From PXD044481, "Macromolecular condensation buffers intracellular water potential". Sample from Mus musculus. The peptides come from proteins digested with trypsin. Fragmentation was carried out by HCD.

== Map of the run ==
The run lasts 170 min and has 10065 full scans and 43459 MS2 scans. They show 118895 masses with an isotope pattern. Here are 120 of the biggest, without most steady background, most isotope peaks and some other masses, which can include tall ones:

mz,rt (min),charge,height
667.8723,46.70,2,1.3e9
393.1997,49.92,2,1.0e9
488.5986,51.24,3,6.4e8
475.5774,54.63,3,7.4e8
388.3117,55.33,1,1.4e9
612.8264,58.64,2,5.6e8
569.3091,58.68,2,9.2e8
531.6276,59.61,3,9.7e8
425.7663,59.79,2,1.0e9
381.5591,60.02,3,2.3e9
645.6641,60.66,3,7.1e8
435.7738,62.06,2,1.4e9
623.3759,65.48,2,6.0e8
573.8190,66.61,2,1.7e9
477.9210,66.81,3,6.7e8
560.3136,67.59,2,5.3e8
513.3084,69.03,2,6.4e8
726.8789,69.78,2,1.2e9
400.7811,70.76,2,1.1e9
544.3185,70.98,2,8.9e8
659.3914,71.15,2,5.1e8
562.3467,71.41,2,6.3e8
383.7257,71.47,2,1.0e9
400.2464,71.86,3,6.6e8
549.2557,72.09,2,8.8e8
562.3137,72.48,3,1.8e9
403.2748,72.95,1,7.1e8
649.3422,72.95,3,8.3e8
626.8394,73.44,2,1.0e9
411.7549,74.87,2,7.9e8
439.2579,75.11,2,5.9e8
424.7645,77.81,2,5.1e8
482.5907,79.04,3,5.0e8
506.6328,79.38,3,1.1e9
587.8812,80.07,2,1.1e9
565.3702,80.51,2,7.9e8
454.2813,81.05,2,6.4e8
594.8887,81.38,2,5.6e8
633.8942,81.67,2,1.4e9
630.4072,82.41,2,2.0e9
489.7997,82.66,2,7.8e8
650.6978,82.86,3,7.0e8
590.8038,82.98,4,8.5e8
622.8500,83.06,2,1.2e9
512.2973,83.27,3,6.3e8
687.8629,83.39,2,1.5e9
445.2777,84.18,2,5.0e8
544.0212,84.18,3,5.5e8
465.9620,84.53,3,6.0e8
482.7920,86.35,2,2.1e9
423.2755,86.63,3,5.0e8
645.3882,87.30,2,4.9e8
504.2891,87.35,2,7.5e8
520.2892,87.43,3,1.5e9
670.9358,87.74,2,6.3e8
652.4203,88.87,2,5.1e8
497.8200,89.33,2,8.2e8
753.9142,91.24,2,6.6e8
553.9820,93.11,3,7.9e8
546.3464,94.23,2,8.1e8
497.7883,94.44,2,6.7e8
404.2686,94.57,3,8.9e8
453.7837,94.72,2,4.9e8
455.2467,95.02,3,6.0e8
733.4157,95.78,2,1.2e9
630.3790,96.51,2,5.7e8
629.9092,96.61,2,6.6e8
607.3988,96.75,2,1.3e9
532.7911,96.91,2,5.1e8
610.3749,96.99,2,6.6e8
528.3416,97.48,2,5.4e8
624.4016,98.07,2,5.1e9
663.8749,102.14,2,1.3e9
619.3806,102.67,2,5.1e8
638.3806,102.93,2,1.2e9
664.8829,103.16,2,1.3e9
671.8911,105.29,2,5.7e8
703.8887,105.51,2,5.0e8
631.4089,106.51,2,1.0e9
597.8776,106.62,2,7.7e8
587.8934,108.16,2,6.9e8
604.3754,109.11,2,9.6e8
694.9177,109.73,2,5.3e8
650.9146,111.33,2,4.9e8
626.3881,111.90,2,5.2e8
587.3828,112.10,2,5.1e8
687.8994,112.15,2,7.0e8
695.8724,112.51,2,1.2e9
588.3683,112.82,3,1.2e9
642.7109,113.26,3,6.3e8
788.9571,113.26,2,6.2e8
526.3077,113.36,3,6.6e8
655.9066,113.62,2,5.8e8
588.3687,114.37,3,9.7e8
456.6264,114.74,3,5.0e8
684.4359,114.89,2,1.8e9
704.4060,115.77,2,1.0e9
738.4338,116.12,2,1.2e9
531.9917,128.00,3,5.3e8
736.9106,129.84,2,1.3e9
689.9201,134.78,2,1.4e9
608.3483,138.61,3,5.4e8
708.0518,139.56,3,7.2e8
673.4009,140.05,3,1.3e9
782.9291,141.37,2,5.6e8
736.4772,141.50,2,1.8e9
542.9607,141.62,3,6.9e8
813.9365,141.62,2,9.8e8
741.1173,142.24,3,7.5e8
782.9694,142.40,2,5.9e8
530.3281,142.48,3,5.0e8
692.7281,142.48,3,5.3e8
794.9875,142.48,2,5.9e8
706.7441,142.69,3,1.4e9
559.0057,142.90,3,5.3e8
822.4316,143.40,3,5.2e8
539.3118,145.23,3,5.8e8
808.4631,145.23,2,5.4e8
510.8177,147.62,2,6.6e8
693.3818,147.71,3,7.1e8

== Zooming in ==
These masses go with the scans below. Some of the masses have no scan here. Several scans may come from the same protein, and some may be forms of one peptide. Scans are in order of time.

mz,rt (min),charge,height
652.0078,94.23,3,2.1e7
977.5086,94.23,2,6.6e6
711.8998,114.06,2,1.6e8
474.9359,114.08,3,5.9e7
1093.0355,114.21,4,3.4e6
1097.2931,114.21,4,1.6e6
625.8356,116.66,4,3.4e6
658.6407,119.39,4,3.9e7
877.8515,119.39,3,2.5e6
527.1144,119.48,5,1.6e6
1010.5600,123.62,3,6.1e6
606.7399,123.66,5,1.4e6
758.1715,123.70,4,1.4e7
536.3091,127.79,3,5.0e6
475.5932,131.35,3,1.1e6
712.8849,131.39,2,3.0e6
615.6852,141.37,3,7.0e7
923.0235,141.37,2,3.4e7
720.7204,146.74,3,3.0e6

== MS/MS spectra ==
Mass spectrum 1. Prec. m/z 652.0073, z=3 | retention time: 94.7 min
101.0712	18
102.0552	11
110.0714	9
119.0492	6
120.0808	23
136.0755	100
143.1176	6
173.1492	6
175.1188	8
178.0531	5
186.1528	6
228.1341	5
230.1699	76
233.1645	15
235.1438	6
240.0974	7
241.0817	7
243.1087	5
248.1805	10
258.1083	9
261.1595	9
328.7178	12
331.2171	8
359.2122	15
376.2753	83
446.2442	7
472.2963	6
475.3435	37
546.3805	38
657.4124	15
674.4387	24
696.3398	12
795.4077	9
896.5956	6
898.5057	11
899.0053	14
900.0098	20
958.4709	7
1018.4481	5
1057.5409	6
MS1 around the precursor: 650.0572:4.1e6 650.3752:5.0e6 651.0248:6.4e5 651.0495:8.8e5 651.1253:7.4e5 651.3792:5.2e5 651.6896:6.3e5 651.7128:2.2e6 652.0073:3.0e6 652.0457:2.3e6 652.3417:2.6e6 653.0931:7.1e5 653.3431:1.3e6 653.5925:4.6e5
Matched peaks: Imm-Q at 101.07, Imm-E at 102.06, Imm-F at 120.08, Imm-Y at 136.08, int VQ at 228.13, whole tag at 230.17, a2 at 233.16, int QE-H2O at 240.10, int NQ at 243.11, int QE at 258.11, b2 at 261.16, y1 at 376.28, y2 at 475.34, y3 at 546.38, y4-NH3 at 657.41, y4 at 674.44, b8 at 1018.45
Matches:
* FLENQEQEYVQAVK[TMT6plex] [0.90]
Protein: Annexin A1 (Anxa1, P10107)

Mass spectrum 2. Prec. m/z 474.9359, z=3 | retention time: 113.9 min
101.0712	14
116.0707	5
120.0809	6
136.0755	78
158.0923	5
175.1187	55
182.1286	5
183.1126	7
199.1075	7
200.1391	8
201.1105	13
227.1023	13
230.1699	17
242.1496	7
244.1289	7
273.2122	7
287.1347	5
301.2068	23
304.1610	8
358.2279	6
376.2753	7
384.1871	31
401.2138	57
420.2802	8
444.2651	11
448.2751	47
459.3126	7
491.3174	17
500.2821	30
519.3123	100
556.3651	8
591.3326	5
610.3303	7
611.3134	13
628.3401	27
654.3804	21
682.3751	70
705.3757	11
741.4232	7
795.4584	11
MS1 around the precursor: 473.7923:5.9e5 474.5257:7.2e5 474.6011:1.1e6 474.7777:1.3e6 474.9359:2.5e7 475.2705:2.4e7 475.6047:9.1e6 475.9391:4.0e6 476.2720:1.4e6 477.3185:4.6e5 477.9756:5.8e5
Matched peaks: Imm-Q at 101.07, Imm-F at 120.08, Imm-Y at 136.08, y1-NH3 at 158.09, y1 at 175.12, int PE-CO at 199.11, y3^2 at 201.11, int PE at 227.10, whole tag at 230.17, int LQ at 242.15, a1 at 273.21, y2-NH3 at 287.13, b1 at 301.21, y2 at 304.16, y3-NH3 at 384.19, y3 at 401.21, a2 at 420.28, b2 at 448.28, a3 at 491.32, y4 at 500.28, b3 at 519.31, y5-H2O at 610.33, y5-NH3 at 611.31, y5 at 628.34, a4 at 654.38, b4 at 682.38, y6 at 741.42, b5 at 795.46
Matches:
* [TMT6plex]-AFAYLQVPER [0.99]
Protein: Basement membrane-specific heparan sulfate proteoglycan core protein (Hspg2, Q05793)

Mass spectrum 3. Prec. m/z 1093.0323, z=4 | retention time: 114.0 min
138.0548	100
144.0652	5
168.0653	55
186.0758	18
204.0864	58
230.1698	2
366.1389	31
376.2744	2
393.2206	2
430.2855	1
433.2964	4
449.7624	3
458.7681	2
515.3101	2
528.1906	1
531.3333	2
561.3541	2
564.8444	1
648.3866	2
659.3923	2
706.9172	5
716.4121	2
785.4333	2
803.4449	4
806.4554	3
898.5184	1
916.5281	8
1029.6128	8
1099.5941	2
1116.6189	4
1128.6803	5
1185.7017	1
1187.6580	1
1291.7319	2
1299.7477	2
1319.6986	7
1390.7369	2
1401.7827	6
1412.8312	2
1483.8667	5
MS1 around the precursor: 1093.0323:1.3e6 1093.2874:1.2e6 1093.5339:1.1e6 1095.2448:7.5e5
Matched peaks: none
Matches: unknown

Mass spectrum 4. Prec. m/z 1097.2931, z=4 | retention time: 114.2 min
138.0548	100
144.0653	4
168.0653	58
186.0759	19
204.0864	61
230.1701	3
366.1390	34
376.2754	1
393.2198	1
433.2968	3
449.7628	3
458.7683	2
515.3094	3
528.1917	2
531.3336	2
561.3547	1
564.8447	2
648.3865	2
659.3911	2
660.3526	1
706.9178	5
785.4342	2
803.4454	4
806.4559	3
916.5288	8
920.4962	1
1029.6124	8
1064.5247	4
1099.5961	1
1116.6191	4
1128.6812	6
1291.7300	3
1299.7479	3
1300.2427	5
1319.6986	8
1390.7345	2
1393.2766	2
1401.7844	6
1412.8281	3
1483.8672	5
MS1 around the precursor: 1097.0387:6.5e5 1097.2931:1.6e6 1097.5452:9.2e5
Matched peaks: HexNAc fragment at 138.05, HexNAc fragment at 144.07, HexNAc-2H2O at 168.07, HexNAc-H2O at 186.08, HexNAc at 204.09, whole tag at 230.17, HexHexNAc at 366.14, y1 at 376.28, y2 at 433.30, Hex2HexNAc at 528.19, b3 at 531.33, y3 at 561.35, y4 at 648.39, b4 at 659.39, b6-H2O at 785.43, b6 at 803.45, y6 at 806.46, b7 at 916.53, y7 at 920.50, b8 at 1029.61, y9-NH3 at 1099.60, y9 at 1116.62, b9 at 1128.68, b11 at 1299.75, Y0^2 at 1300.24, Y1^2 at 1401.78, b12 at 1412.83, b13 at 1483.87
Matches:
* [TMT6plex]-SLTQGSLIVGNLAPVN[Glycan:HexNAc4Hex6]GTSQGK[TMT6plex] with an M+2 precursor [0.90]
Protein: Basement membrane-specific heparan sulfate proteoglycan core protein (Hspg2, Q05793)

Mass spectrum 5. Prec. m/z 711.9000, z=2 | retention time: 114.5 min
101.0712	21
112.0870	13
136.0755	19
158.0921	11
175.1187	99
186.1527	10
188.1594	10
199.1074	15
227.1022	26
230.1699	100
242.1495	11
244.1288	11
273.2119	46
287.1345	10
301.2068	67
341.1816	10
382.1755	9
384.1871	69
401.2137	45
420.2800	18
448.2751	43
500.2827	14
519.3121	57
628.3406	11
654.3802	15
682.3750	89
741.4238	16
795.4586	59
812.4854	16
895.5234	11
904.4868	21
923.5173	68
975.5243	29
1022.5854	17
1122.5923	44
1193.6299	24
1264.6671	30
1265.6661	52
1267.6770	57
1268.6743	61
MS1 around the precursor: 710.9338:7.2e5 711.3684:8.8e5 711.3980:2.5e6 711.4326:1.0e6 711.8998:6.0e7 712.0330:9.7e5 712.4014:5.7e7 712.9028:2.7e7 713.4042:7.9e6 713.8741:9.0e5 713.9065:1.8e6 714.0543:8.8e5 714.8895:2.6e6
The same neutral mass as scan 2, at another charge. Shared peaks include scan 2's b3, b4, b5, y1, y3, y4, y5 and y6.
Matched peaks: Imm-Q at 101.07, Imm-R-NH3 at 112.09, Imm-Y at 136.08, y1-NH3 at 158.09, y1 at 175.12, int PE-CO at 199.11, int PE at 227.10, whole tag at 230.17, int LQ at 242.15, a1 at 273.21, y2-NH3 at 287.13, b1 at 301.21, int FAY at 382.18, y3-NH3 at 384.19, y3 at 401.21, a2 at 420.28, b2 at 448.28, y4 at 500.28, b3 at 519.31, y5 at 628.34, a4 at 654.38, b4 at 682.38, y6 at 741.42, b5 at 795.46, a6 at 895.52, y7 at 904.49, b6 at 923.52, y8 at 975.52, b7 at 1022.59, y9 at 1122.59
Matches:
* [TMT6plex]-AFAYLQVPER [0.99]
Protein: Basement membrane-specific heparan sulfate proteoglycan core protein (Hspg2, Q05793)

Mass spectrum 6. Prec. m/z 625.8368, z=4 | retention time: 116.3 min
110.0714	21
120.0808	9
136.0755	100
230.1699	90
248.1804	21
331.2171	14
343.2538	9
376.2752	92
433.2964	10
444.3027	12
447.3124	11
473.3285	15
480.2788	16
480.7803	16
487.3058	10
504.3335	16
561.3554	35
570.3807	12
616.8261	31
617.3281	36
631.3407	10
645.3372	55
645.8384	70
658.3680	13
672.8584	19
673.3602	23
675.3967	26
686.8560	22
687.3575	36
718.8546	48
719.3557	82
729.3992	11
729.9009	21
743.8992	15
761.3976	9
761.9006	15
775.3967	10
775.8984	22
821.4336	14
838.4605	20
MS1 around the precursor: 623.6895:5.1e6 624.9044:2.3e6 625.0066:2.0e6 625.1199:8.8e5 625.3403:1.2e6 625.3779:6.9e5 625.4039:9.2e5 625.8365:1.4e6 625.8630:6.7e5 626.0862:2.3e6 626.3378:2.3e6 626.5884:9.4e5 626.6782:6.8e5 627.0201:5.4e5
Matched peaks: Imm-F at 120.08, Imm-Y at 136.08, whole tag at 230.17, b1 at 343.25, y1 at 376.28, b2 at 444.30, b6^2 at 480.28, b6^2 iso1 at 480.78, y2-NH3 at 487.31, y2 at 504.33, y3 at 561.36, b9^2 at 616.83, b9^2 iso1 at 617.33, b10^2 at 645.34, b10^2 iso1 at 645.84, y4-NH3 at 658.37, y4 at 675.40, b11^2 at 718.85, b11^2 iso1 at 719.36, b12^2 at 775.40, y5-NH3 at 821.43, y5 at 838.46
Matches:
* [TMT6plex]-ITFRPDSADGM[Oxidation]LLYNGQK[TMT6plex] [0.99]
Protein: Basement membrane-specific heparan sulfate proteoglycan core protein (Hspg2, Q05793)

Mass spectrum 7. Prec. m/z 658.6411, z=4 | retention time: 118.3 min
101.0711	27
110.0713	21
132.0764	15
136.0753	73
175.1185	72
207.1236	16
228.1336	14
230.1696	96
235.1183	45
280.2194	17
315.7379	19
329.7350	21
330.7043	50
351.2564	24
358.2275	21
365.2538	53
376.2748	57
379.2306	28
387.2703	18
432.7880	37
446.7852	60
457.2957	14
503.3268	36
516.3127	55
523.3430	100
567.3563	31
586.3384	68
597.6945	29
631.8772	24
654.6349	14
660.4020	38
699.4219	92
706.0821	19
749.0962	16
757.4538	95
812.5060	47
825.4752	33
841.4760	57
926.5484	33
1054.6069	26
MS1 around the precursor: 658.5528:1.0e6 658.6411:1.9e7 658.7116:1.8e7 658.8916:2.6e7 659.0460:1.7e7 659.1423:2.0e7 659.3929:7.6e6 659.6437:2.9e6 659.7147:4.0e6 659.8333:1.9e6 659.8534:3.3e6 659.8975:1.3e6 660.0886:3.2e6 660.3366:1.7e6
Matched peaks: Imm-Q at 101.07, Imm-Y at 136.08, y1 at 175.12, whole tag at 230.17, b2^2 at 329.74, b3^2 at 365.25, y3 at 387.27, b4^2 at 446.79, b5^2 at 503.33, y4 at 516.31, b6^2 at 567.36, b10^3 at 597.69, b7^2 at 631.88, b13^3 at 706.08, b14^3 at 749.10, y7 at 841.48
Matches:
* [TMT6plex]-K[TMT6plex]AAYLQENGK[TMT6plex]PLDEVLR [0.99]
Protein: Annexin A1 (Anxa1, P10107)

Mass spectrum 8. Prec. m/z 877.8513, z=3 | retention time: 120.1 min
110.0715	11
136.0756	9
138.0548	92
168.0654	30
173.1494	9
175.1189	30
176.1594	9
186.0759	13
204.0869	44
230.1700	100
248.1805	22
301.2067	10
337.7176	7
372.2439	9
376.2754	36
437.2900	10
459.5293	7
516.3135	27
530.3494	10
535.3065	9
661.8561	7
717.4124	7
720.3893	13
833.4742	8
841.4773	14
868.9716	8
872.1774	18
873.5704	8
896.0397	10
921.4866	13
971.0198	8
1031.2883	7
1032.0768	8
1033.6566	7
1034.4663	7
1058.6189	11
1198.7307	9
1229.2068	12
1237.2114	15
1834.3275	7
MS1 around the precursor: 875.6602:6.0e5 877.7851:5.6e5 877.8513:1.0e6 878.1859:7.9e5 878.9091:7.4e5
Matched peaks: Imm-Y at 136.08, whole tag at 230.17, b1 at 301.21, b2 at 372.24, y1 at 376.28, y5^2 at 437.29, b3 at 535.31, b9^2 at 717.41, prec-NH3^3 at 872.18, y5 at 873.57, y8 at 1198.73
Matches:
* [TMT6plex]-AAYLQENGK[TMT6plex]PLDEVLRK[TMT6plex] [0.85]
Protein: Annexin A1 (Anxa1, P10107)

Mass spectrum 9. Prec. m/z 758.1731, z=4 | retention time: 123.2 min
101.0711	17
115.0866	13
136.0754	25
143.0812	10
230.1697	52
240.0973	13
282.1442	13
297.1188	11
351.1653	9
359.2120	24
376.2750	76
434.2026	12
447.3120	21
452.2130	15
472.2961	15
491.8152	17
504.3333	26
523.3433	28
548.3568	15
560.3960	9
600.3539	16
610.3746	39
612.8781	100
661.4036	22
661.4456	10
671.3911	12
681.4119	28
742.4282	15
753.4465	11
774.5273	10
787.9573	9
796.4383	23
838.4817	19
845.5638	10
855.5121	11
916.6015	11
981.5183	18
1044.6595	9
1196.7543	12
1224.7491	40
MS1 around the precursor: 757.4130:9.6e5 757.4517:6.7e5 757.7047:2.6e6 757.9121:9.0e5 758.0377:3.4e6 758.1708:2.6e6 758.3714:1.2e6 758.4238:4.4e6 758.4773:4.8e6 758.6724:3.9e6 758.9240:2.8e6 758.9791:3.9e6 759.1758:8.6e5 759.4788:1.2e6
Matched peaks: Imm-Q at 101.07, whole tag at 230.17, int PPS at 282.14, y1 at 376.28, b7^2 at 491.82, y2 at 523.34, b8^2 at 548.36, y3 at 610.37, b9^2 at 612.88, b10^2 at 661.40, y4 at 681.41, b12^2 at 753.45, b13-H2O^2 at 787.96, y5 at 796.44, b14-H2O^2 at 838.48, y7 at 981.52, a9 at 1196.75, b9 at 1224.75
Matches:
* [TMT6plex]-LRSPVISIEPPSSTVQQGQDASFK[TMT6plex] [0.90]
Protein: Basement membrane-specific heparan sulfate proteoglycan core protein (Hspg2, Q05793)

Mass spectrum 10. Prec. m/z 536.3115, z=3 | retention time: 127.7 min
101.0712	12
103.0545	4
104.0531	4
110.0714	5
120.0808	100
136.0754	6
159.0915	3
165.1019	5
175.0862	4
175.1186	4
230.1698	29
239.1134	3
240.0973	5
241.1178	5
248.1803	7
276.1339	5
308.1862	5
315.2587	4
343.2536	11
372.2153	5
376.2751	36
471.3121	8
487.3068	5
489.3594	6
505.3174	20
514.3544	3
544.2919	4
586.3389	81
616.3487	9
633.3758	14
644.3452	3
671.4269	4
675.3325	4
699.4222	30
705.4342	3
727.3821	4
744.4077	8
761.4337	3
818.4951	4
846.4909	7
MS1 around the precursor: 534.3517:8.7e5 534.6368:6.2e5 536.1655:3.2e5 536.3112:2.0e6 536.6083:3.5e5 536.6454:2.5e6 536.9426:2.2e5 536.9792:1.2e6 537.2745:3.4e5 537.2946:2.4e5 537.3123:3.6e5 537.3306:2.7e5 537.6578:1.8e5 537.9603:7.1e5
Matched peaks: Imm-Q at 101.07, Imm-F at 120.08, whole tag at 230.17, int FQ at 276.13, y3-H2O^2 at 308.19, a1 at 315.26, b1 at 343.25, y4-H2O^2 at 372.22, y1 at 376.28, b2 at 471.31, y2-H2O at 487.31, y2 at 505.32, b3 at 586.34, y3-NH3 at 616.35, y3 at 633.38, a4 at 671.43, b4 at 699.42, y4-NH3 at 744.41, y4 at 761.43, a5 at 818.50, b5 at 846.49
Matches:
* [TMT6plex]-LQDLFQQEK[TMT6plex] [0.99]
Protein: 1-phosphatidylinositol 3-phosphate 5-kinase (Pikfyve, Q9Z1T6)

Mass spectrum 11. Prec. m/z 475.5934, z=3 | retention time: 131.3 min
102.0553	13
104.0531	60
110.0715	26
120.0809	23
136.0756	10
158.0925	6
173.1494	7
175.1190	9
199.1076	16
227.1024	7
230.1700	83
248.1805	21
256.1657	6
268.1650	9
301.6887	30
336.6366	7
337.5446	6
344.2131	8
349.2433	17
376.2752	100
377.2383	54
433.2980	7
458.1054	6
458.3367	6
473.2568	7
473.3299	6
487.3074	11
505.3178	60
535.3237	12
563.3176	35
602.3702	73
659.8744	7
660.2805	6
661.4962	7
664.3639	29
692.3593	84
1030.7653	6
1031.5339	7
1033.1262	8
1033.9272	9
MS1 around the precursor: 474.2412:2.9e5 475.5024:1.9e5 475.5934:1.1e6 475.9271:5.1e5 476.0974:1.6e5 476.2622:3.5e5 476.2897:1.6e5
Matched peaks: Imm-E at 102.06, Imm-M at 104.05, Imm-F at 120.08, int PE-CO at 199.11, int PE at 227.10, whole tag at 230.17, y3^2 at 301.69, a1 at 349.24, y1 at 376.28, b1 at 377.24, y2-H2O at 487.31, y2 at 505.32, a2 at 535.32, b2 at 563.32, y3 at 602.37, a3 at 664.36, b3 at 692.36
Matches:
* [TMT6plex]-FWEMPEK[TMT6plex] [0.98]
Protein: ESF1 homolog (Esf1, Q3V1V3)

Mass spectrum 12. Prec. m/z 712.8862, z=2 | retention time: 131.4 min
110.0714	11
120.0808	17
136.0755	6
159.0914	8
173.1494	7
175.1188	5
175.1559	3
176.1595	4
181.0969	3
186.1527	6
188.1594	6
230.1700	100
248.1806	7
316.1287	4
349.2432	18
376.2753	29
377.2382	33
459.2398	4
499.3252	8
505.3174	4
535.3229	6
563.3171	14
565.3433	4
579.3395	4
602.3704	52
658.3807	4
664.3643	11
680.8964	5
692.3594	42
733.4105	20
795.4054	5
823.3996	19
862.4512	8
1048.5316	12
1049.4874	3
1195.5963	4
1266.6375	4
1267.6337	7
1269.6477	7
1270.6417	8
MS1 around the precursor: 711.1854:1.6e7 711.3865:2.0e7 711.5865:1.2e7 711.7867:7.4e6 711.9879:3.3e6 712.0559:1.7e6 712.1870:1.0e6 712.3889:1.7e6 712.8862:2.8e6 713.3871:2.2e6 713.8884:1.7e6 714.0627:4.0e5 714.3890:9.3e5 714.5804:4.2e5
Same neutral mass as scan 11, in a different charge state and at about the same time. The peaks in common include scan 11's b1, b2, b3, y1, y2 and y3.
Matched peaks: Imm-F at 120.08, Imm-W at 159.09, whole tag at 230.17, int WE at 316.13, a1 at 349.24, y1 at 376.28, b1 at 377.24, y2 at 505.32, a2 at 535.32, b2 at 563.32, y3 at 602.37, a3 at 664.36, b3 at 692.36, y4 at 733.41, a4 at 795.41, b4 at 823.40, y5 at 862.45, y6 at 1048.53, b6 at 1049.49
Matches:
* [TMT6plex]-FWEMPEK[TMT6plex] [0.99]
Protein: ESF1 homolog (Esf1, Q3V1V3)

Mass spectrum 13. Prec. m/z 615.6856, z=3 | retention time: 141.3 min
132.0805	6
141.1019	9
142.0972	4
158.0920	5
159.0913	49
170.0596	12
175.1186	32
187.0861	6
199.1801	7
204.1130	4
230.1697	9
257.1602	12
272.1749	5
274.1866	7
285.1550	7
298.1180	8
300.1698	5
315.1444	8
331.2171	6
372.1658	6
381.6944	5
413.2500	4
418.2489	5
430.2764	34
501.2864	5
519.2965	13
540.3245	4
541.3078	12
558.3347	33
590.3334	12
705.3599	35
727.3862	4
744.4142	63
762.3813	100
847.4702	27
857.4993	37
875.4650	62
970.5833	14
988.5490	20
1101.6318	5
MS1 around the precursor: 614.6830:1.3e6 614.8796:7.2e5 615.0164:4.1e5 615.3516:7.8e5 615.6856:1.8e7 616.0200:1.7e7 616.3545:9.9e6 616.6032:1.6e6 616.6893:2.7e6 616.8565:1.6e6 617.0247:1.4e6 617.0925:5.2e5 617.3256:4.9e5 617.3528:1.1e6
Matched peaks: y1-NH3 at 158.09, Imm-W at 159.09, y1 at 175.12, whole tag at 230.17, y2-NH3 at 257.16, int LW-CO at 272.17, y2 at 274.19, int QGV at 285.16, int LW at 300.17, int WQ at 315.14, b1 at 331.22, int WQG at 372.17, y4-NH3 at 413.25, b2 at 418.25, y4 at 430.28, b3-H2O at 501.29, b3 at 519.30, y5-NH3 at 541.31, y5 at 558.33, b4 at 590.33, b5 at 705.36, y6-NH3 at 727.39, y6 at 744.41, b6 at 762.38, a7 at 847.47, y7 at 857.50, b7 at 875.47, y8 at 970.58, b8 at 988.55, b9 at 1101.63
Matches:
* [TMT6plex]-TSTADGLLLWQGVVR [0.99]
Protein: Basement membrane-specific heparan sulfate proteoglycan core protein (Hspg2, Q05793)

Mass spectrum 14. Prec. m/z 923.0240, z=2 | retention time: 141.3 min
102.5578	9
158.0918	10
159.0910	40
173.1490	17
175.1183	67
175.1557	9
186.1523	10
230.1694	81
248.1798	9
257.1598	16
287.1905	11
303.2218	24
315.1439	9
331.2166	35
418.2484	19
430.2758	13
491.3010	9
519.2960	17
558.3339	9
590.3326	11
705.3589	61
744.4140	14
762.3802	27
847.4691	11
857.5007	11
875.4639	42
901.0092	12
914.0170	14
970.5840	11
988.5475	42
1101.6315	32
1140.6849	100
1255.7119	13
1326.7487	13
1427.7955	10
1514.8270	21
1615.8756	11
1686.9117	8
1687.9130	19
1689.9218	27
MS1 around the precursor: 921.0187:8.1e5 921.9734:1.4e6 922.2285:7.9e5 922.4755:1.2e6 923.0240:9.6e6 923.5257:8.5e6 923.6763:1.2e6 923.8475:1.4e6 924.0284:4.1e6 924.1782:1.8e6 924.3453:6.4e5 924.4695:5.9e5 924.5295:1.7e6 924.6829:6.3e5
Same neutral mass as scan 13, at another charge and at about the same time. The peaks in common include that scan's b8, b9, y1, y4, y5, y6, y7 and y8.
Matched peaks: y1-NH3 at 158.09, Imm-W at 159.09, y1 at 175.12, whole tag at 230.17, y2-NH3 at 257.16, a1 at 303.22, int WQ at 315.14, b1 at 331.22, b2 at 418.25, y4 at 430.28, a3 at 491.30, b3 at 519.30, y5 at 558.33, b4 at 590.33, b5 at 705.36, y6 at 744.41, b6 at 762.38, a7 at 847.47, y7 at 857.50, b7 at 875.46, prec-H2O^2 at 914.02, y8 at 970.58, b8 at 988.55, b9 at 1101.63, y10 at 1140.68, y11 at 1255.71, y12 at 1326.75, y13 at 1427.80, y14 at 1514.83
Matches:
* [TMT6plex]-TSTADGLLLWQGVVR [0.99]
Protein: Basement membrane-specific heparan sulfate proteoglycan core protein (Hspg2, Q05793)

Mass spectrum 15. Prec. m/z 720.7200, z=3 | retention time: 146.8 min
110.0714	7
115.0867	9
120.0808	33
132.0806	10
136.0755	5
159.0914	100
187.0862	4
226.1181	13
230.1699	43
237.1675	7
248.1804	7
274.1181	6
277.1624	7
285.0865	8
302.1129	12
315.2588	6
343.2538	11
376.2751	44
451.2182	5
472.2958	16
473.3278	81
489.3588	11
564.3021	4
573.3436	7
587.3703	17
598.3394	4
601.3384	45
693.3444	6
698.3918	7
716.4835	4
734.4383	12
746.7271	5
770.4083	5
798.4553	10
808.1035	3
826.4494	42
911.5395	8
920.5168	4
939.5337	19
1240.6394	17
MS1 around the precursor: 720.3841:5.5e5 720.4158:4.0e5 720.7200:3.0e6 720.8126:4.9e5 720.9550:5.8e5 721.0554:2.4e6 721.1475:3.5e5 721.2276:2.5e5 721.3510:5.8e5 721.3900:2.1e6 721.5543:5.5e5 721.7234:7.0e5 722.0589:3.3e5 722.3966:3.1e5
Matched peaks: Imm-F at 120.08, Imm-W at 159.09, int PQ at 226.12, whole tag at 230.17, y2^2 at 237.17, int WD-CO at 274.12, int WD at 302.11, a1 at 315.26, b1 at 343.25, y1 at 376.28, b2 at 472.30, y2 at 473.33, a3 at 573.34, y3 at 587.37, b3 at 601.34, b4 at 698.39, y4 at 734.44, a5 at 798.46, b5 at 826.45, a6 at 911.54, y5 at 920.52, b6 at 939.53, b8 at 1240.64
Matches:
* [TMT6plex]-IEEPQLWDWFNPK[TMT6plex] [0.99]
Protein: N-acetyllactosaminide alpha-1,3-galactosyltransferase (Ggta1, P23336)

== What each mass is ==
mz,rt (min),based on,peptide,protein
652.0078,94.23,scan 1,FLENQEQEYVQAVK[TMT6plex],Anxa1
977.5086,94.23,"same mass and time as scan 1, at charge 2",FLENQEQEYVQAVK[TMT6plex],Anxa1
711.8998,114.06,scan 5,[TMT6plex]-AFAYLQVPER,Hspg2
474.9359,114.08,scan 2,[TMT6plex]-AFAYLQVPER,Hspg2
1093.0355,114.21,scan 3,no label,-
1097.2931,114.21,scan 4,[TMT6plex]-SLTQGSLIVGNLAPVN[Glycan:HexNAc4Hex6]GTSQGK[TMT6plex] with an M+2 precursor,Hspg2
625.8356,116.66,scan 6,[TMT6plex]-ITFRPDSADGM[Oxidation]LLYNGQK[TMT6plex],Hspg2
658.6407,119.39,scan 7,[TMT6plex]-K[TMT6plex]AAYLQENGK[TMT6plex]PLDEVLR,Anxa1
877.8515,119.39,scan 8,[TMT6plex]-AAYLQENGK[TMT6plex]PLDEVLRK[TMT6plex],Anxa1
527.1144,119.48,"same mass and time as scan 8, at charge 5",[TMT6plex]-AAYLQENGK[TMT6plex]PLDEVLRK[TMT6plex],Anxa1
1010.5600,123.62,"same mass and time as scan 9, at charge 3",[TMT6plex]-LRSPVISIEPPSSTVQQGQDASFK[TMT6plex],Hspg2
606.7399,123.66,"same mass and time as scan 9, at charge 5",[TMT6plex]-LRSPVISIEPPSSTVQQGQDASFK[TMT6plex],Hspg2
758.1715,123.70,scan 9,[TMT6plex]-LRSPVISIEPPSSTVQQGQDASFK[TMT6plex],Hspg2
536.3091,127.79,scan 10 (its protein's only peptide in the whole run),[TMT6plex]-LQDLFQQEK[TMT6plex],Pikfyve (rests on one peptide)
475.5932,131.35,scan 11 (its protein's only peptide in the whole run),[TMT6plex]-FWEMPEK[TMT6plex],Esf1 (rests on one peptide)
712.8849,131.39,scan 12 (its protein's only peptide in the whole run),[TMT6plex]-FWEMPEK[TMT6plex],Esf1 (rests on one peptide)
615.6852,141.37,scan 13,[TMT6plex]-TSTADGLLLWQGVVR,Hspg2
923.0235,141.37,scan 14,[TMT6plex]-TSTADGLLLWQGVVR,Hspg2
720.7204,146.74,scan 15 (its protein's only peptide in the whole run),[TMT6plex]-IEEPQLWDWFNPK[TMT6plex],Ggta1 (rests on one peptide)

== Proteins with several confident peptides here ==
- Scans 1, 7 and 8: 3 peptides of Annexin A1 (Anxa1, P10107). These scans cover residues 13-26 and 81-98 of its 346 residues.
- Scans 2, 4, 5, 6, 9, 13 and 14: 5 peptides of Basement membrane-specific heparan sulfate proteoglycan core protein (Hspg2, Q05793). These scans cover residues 2341-2364, 2973-2982, 3011-3028, 3083-3104 and 3553-3567 of its 3707 residues.